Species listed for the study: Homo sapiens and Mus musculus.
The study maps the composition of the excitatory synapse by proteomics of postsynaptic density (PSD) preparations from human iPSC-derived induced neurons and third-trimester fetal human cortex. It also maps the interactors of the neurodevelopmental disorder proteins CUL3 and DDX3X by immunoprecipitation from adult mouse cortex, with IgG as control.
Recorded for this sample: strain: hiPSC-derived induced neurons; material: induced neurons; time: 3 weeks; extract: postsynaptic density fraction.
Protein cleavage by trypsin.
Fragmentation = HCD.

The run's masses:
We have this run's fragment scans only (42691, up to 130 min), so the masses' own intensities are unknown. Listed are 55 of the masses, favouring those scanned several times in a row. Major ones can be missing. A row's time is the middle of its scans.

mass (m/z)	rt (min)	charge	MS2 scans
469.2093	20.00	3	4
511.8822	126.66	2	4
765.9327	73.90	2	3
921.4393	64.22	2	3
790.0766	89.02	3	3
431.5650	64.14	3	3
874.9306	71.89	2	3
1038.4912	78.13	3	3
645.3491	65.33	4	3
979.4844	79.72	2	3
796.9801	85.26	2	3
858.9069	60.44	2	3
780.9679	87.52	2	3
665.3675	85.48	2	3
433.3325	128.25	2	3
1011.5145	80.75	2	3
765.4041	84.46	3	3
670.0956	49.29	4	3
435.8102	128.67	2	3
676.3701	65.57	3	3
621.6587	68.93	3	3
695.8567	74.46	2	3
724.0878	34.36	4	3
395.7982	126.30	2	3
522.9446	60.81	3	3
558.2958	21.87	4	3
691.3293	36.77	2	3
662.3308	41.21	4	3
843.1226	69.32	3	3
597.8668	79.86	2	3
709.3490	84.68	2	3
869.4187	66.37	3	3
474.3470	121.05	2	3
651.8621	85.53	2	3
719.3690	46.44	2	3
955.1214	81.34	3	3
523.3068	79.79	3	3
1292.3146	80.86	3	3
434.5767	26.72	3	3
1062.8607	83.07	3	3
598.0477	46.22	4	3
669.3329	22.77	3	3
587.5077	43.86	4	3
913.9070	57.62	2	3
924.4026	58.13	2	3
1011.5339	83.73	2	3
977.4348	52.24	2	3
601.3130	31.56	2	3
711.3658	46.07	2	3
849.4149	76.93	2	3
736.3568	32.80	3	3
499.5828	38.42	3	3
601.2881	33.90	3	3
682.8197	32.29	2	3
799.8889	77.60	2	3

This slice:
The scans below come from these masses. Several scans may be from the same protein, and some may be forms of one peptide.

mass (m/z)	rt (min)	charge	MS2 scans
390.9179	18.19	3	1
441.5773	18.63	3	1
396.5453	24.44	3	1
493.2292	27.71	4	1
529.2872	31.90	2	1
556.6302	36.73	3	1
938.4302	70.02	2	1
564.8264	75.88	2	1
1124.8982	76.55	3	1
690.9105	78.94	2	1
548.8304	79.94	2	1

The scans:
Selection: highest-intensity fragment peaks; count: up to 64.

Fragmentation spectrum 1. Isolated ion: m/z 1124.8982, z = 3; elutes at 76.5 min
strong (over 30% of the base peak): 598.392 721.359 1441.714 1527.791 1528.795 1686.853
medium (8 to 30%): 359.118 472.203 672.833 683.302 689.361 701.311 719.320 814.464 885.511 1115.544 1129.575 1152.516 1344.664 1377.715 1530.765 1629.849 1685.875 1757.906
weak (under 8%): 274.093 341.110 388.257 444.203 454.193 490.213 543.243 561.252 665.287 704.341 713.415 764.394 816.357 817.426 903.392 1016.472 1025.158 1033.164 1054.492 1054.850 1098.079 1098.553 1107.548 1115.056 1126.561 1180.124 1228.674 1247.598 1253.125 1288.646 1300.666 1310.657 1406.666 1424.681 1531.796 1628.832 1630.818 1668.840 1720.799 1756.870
Interpreted peaks: 1247.598 is y11 | 1344.664 is y12 +P | 672.833 is y12++ | 1441.714 is y13 +P | 721.359 is y13++ | 1129.575 is y20++ | 1016.472 is b10 | 1115.544 is b11 +V | 704.341 is y6-H2O | 1377.715 is y13-CH4SO | 1424.681 is y13-NH3 | 689.361 is y13-CH4SO++
Possible peptides: {"VISPTGNEAM[Oxidation]VPSVC[Carbamidomethyl]FLIPPPNKDAIEM[Oxidation]ASR": "low, 60%", "none of these": "low, 40%"}
Protein: Microtubule-actin cross-linking factor 1, isoforms 1/2/3/4/5 (MACF1, Q9UPN3), if the peptide is right
Looks chimeric with: DSSSLAGTPSDETLATDPLGLAK, 2+, precursor 1123.56. Ions: 388.257 is y4 | 490.213 is b5 | 561.252 is b6 | 598.392 is y6 | 719.320 is b8 | 814.464 is y8 | 885.511 is y9 | 1228.674 is y12 | 1527.791 is y15 | 1628.832 is y16

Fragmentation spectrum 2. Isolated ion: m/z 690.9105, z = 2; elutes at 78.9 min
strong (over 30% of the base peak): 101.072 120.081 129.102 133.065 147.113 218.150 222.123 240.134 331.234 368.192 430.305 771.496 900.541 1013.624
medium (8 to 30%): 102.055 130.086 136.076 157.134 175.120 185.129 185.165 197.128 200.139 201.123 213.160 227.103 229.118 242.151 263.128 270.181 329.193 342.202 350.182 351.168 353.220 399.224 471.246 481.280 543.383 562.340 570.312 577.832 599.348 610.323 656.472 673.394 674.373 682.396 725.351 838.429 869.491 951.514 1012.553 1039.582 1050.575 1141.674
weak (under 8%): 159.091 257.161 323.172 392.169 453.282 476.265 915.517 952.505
Interpreted peaks: 147.113 is y1 +K | 218.150 is y2 +A | 331.234 is y3 +L | 430.305 is y4 +V | 543.383 is y5 +L | 656.472 is y6 +I | 771.496 is y7 +D | 900.541 is y8 +E | 1013.624 is y9 +L | 1141.674 is y10 +Q | 240.134 is b2 +[Gln->pyro-Glu]-QK | 368.192 is b3 +Q | 481.280 is b4 +L | 610.323 is b5 +E | 725.351 is b6 +D | 838.429 is b7 +I | 951.514 is b8 +L | 476.265 is b8++ | 1050.575 is b9 +V | 129.102 is y1-H2O | 130.086 is y1-NH3 | 200.139 is y2-H2O | 201.123 is y2-NH3 | 562.340 is y10-H2O++ | 222.123 is b2-H2O | 350.182 is b3-H2O | 351.168 is b3-NH3 | 453.282 is a4 | 682.396 is precursor-NH3++ | 157.134 is internal LA-CO | 185.129 is internal LA | 185.165 is internal LV-CO | 213.160 is internal LV | 229.118 is internal DI | 242.151 is internal QL | 257.161 is internal KQ | 342.202 is internal DIL | 471.246 is internal LEDI | 101.072 is imm Q | 102.055 is imm E
Possible peptides: {"[Gln->pyro-Glu]-QKQLEDILVLAK": "high, 99%"}
Protein: Microtubule-actin cross-linking factor 1, isoforms 1/2/3/4/5 (MACF1, Q9UPN3)

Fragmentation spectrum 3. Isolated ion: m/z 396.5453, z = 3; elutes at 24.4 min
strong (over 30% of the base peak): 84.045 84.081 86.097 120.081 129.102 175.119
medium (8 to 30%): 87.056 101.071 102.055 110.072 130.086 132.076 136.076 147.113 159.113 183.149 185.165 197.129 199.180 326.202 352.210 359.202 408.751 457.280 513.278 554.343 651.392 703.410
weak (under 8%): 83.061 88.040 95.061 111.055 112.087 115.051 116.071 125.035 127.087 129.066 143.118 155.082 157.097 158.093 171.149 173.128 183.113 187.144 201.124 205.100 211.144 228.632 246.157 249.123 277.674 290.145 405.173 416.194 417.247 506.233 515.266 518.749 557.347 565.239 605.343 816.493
Interpreted peaks: 175.119 is y1 +R | 417.247 is y3 +LE | 703.410 is y6 +SAK | 352.210 is y6++ | 816.493 is y7 +I | 408.751 is y7++ | 457.280 is y8++ +P | 158.093 is y1-NH3 | 87.056 is a1 | 84.045 is imm E-H2O | 84.081 is imm K-NH3 | 86.097 is imm L/I | 102.055 is imm E | 112.087 is imm R-NH3
Possible peptides: {"NC[Carbamidomethyl]PISAKLER": "high, 99%"}
Protein: Microtubule-actin cross-linking factor 1, isoforms 1/2/3/4/5 (MACF1, Q9UPN3)

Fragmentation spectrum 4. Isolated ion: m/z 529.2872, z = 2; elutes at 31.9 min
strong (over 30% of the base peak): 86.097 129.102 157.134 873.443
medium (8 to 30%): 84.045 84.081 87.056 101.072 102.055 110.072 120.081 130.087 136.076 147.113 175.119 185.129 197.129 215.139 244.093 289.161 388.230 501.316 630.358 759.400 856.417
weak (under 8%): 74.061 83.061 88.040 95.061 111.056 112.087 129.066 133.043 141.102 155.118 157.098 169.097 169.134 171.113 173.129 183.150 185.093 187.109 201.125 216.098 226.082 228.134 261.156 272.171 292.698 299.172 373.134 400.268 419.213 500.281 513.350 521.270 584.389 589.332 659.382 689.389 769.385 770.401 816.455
Interpreted peaks: 175.119 is y1 +R | 289.161 is y2 +N | 388.230 is y3 +V | 501.316 is y4 +I | 630.358 is y5 +E | 759.400 is y6 +E | 873.443 is y7 +N | 185.129 is b2 +AL | 299.172 is b3 +N | 856.417 is y7-NH3 | 157.134 is a2 | 216.098 is internal NE-CO | 226.082 is internal NE-H2O | 228.134 is internal LN | 244.093 is internal NE | 373.134 is internal NEE | 84.045 is imm E-H2O | 86.097 is imm L/I | 87.056 is imm N | 102.055 is imm E | 112.087 is imm R-NH3
Possible peptides: {"ALNEEIVNR": "high, 99%"}
Protein: Microtubule-actin cross-linking factor 1, isoforms 1/2/3/4/5 (MACF1, Q9UPN3)

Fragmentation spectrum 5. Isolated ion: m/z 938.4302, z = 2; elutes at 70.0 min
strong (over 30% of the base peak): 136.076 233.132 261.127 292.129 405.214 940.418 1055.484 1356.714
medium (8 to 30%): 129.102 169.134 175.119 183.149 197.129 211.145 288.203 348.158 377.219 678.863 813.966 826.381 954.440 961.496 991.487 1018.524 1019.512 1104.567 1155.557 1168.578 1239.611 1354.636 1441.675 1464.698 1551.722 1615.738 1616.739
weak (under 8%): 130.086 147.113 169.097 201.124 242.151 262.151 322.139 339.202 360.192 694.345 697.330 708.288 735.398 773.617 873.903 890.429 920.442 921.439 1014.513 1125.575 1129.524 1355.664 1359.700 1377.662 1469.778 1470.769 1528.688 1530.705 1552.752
Interpreted peaks: 175.119 is y1 +R | 288.203 is y2 +L | 697.330 is y5 +FM[Oxidation]D | 826.381 is y6 +E | 954.440 is y7 +Q | 1055.484 is y8 +T | 1168.578 is y9 +I | 1239.611 is y10 +A | 1354.636 is y11 +D | 1441.675 is y12 +S | 1528.688 is y13 +S | 1615.738 is y14 +S | 261.127 is b2 +M[Oxidation]L | 348.158 is b3 +S | 708.288 is b7 | 991.487 is y8-CH4SO | 1104.567 is y9-CH4SO | 1377.662 is y12-CH4SO | 1464.698 is y13-CH4SO | 1551.722 is y14-CH4SO | 197.129 is b2-CH4SO | 233.132 is a2 | 1616.739 is y14 iso1
Possible peptides: {"M[Oxidation]LSSSDAITQEFM[Oxidation]DLR": "low, 50%", "M[Oxidation]ISSSDAITQEFM[Oxidation]DLR": "low, 50%"}
Mass alone cannot separate the I and L versions.
Protein: Microtubule-actin cross-linking factor 1, isoforms 1/2/3/4/5 (MACF1, Q9UPN3)
Looks chimeric with: AGYIIPLQGPGLTTTESR, 2+, precursor 937.51. Ions: 262.151 is y2 | 292.129 is b3 | 405.214 is b4 | 961.496 is y9 | 1018.524 is y10 | 1356.714 is y13

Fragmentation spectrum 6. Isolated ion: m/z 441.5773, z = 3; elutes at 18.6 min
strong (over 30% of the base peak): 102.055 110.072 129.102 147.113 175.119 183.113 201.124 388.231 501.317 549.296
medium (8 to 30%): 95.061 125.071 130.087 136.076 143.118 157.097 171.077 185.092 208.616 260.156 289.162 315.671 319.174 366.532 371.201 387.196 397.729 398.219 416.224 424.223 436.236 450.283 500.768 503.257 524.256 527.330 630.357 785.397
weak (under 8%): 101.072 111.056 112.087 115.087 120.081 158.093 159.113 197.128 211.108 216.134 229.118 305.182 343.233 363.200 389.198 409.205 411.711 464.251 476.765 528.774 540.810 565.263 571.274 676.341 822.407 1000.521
Relative to scan 4, this peptide measures about 265.15 Da heavier. Shared peaks include scan 4's y1, y2, y3, y4 and y5. Moved by the same mass: scan 4's b2 to 450.283 (b4 here).
Interpreted peaks: 175.119 is y1 +R | 289.162 is y2 +N | 388.231 is y3 +V | 501.317 is y4 +I | 630.357 is y5 +E | 450.283 is b4 | 822.407 is b7 +NEE | 411.711 is b7++ | 158.093 is y1-NH3 | 371.201 is y3-NH3 | 125.071 is b2-NH3++ | 676.341 is b6-NH3 | 102.055 is imm E | 110.072 is imm H | 112.087 is imm R-NH3
Possible peptides: {"HKALNEEIVNR": "high, 98%"}
Protein: Microtubule-actin cross-linking factor 1, isoforms 1/2/3/4/5 (MACF1, Q9UPN3)

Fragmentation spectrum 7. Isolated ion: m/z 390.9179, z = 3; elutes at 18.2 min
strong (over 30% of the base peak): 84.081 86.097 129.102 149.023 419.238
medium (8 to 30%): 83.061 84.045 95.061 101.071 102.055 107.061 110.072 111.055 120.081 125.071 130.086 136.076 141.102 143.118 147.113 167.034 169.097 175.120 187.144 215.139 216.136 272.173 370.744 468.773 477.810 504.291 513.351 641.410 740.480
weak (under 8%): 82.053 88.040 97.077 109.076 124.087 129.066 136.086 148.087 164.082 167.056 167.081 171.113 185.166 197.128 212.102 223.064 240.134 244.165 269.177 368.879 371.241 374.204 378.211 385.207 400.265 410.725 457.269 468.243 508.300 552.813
Interpreted peaks: 175.120 is y1 +R | 272.173 is y2 +P | 400.265 is y3 +K | 513.351 is y4 +L | 641.410 is y5 +Q | 740.480 is y6 +V | 370.744 is y6++ | 477.810 is y8++ +TI | 216.136 is b2 +SK | 84.045 is imm Q-NH3 | 84.081 is imm K-NH3 | 86.097 is imm L/I | 101.071 is imm Q
Possible peptides: {"SKTIVQLKPR selected as M+1": "high, 99%"}
Protein: Microtubule-actin cross-linking factor 1, isoforms 1/2/3/4/5 (MACF1, Q9UPN3)

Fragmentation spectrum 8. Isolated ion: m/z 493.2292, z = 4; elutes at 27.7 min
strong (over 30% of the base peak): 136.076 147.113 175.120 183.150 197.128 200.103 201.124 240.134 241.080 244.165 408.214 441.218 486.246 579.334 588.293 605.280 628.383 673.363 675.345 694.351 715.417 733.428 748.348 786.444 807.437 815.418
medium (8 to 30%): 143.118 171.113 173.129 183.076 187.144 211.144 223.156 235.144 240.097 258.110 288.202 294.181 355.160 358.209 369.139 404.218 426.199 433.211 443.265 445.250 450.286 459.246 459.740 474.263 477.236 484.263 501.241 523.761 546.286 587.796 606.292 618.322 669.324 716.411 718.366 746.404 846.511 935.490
Interpreted peaks: 147.113 is y1 +K | 450.286 is y3 +FR | 579.334 is y4 +E | 694.351 is y5 +D | 807.437 is y6 +L | 404.218 is y6++ | 935.490 is y7 +Q | 459.246 is y7-H2O++ | 459.740 is y7-NH3++ | 523.761 is y8-H2O++ | 587.796 is y9-H2O++ | 588.293 is y9-NH3++ | 240.134 is b2-H2O | 355.160 is b3-H2O | 426.199 is b4-H2O
Possible peptides: {"EKDASSC[Carbamidomethyl]QEQLDEFRK": "fairly high, 90%"}
Protein: Microtubule-actin cross-linking factor 1, isoforms 1/2/3/4/5 (MACF1, Q9UPN3)

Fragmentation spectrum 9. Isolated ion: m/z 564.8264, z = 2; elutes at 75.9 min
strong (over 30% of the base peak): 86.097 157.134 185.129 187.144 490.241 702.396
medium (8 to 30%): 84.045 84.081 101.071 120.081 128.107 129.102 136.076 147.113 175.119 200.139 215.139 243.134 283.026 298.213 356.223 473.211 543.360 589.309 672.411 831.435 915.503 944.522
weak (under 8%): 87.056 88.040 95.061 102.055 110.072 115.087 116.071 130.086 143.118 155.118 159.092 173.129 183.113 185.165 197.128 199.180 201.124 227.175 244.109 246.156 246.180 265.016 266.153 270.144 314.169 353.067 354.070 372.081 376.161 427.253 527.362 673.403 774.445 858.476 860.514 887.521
Interpreted peaks: 175.119 is y1 +R | 490.241 is y3 +PW[Dioxidation] | 589.309 is y4 +V | 702.396 is y5 +L | 831.435 is y6 +E | 944.522 is y7 +L | 185.129 is b2 +AL | 298.213 is b3 +L | 427.253 is b4 +E | 376.161 is y2-NH3 | 473.211 is y3-NH3 | 157.134 is a2 | 197.128 is internal VP | 199.180 is internal LL-CO | 215.139 is internal LE-CO | 227.175 is internal LL | 243.134 is internal LE | 84.045 is imm E-H2O | 86.097 is imm L/I | 102.055 is imm E | 159.092 is imm W
Possible peptides: {"ALLELVPW[Dioxidation]R": "fairly high, 90%"}
Protein: Microtubule-actin cross-linking factor 1, isoforms 1/2/3/4/5 (MACF1, Q9UPN3) (or a close relative)

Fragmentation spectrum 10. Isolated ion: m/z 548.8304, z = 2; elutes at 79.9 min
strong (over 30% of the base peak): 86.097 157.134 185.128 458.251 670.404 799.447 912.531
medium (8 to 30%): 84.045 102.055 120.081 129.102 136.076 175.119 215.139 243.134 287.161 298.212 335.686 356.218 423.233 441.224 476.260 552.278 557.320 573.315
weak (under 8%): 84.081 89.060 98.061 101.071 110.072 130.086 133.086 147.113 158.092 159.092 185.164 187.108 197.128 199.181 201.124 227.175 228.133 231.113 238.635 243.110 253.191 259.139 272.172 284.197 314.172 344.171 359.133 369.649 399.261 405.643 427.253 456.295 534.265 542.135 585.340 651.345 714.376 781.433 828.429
Compared with scan 9, the neutral mass is about 31.99 Da lighter. The peaks in common include that scan's b2, b3, b4 and y1. Moved by the same mass: that scan's y3 to 458.251, y4 to 557.320, y5 to 670.404, y6 to 799.447, y7 to 912.531.
Interpreted peaks: 175.119 is y1 +R | 458.251 is y3 +PW | 557.320 is y4 +V | 670.404 is y5 +L | 799.447 is y6 +E | 912.531 is y7 +L | 185.128 is b2 +AL | 298.212 is b3 +L | 427.253 is b4 +E | 158.092 is y1-NH3 | 344.171 is y2-NH3 | 441.224 is y3-NH3 | 781.433 is y6-H2O | 157.134 is a2 | 399.261 is a4 | 197.128 is internal VP | 199.181 is internal LL-CO | 215.139 is internal LE-CO | 227.175 is internal LL | 243.134 is internal LE | 356.218 is internal LLE | 84.045 is imm E-H2O | 86.097 is imm L/I | 102.055 is imm E | 159.092 is imm W
Possible peptides: {"ALLELVPWR": "high, 99%"}
Protein: Microtubule-actin cross-linking factor 1, isoforms 1/2/3/4/5 (MACF1, Q9UPN3) (or a close relative)

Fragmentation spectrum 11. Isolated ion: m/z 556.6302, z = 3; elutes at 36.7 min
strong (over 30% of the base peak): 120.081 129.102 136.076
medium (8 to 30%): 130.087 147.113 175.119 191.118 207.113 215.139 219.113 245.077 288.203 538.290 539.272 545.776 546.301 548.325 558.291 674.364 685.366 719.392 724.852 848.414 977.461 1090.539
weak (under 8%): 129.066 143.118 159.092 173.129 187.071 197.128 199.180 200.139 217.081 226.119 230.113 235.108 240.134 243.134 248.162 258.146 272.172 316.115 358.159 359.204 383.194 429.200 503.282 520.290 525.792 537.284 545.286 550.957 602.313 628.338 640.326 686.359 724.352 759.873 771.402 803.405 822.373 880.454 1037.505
Interpreted peaks: 147.113 is y1 +K | 503.282 is y4 +NIE | 546.301 is b4 | 674.364 is b5 +Q | 803.405 is b6 +E | 1037.505 is b8 +SF | 640.326 is b10++ +KN | 129.102 is y1-H2O | 130.087 is y1-NH3 | 258.146 is y2-H2O | 191.118 is b3-H2O++ | 550.957 is precursor-NH3+++ | 120.081 is imm F
Possible peptides: {"LREFQESFKNIEK": "high, 99%"}
Protein: Microtubule-actin cross-linking factor 1, isoforms 1/2/3/4/5 (MACF1, Q9UPN3)

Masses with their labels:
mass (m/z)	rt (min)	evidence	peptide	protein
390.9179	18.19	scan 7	SKTIVQLKPR selected as M+1	MACF1
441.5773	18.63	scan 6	HKALNEEIVNR	MACF1
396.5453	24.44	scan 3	NC[Carbamidomethyl]PISAKLER	MACF1
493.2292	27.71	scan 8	EKDASSC[Carbamidomethyl]QEQLDEFRK	MACF1
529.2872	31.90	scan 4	ALNEEIVNR	MACF1
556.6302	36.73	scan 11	LREFQESFKNIEK	MACF1
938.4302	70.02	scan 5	M[Oxidation]LSSSDAITQEFM[Oxidation]DLR (I or L uncertain)	MACF1
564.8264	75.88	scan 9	ALLELVPW[Dioxidation]R	MACF1 (or a close relative)
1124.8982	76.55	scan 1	VISPTGNEAM[Oxidation]VPSVC[Carbamidomethyl]FLIPPPNKDAIEM[Oxidation]ASR (uncertain)	MACF1, if the peptide is right
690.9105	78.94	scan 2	[Gln->pyro-Glu]-QKQLEDILVLAK	MACF1
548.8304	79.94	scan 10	ALLELVPWR	MACF1 (or a close relative)

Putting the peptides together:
- Scans 2, 3, 4, 5, 6, 7, 8, 9, 10 and 11: 9 peptides of Microtubule-actin cross-linking factor 1, isoforms 1/2/3/4/5 (MACF1, Q9UPN3). These scans cover residues 852-861, 1374-1389, 4319-4334, 4824-4833, 5017-5029, 5445-5456, 5496-5506 and 5628-5636 of its 7388 residues. 1 of the peptides could also come from a close relative. Scan 1 may belong here too.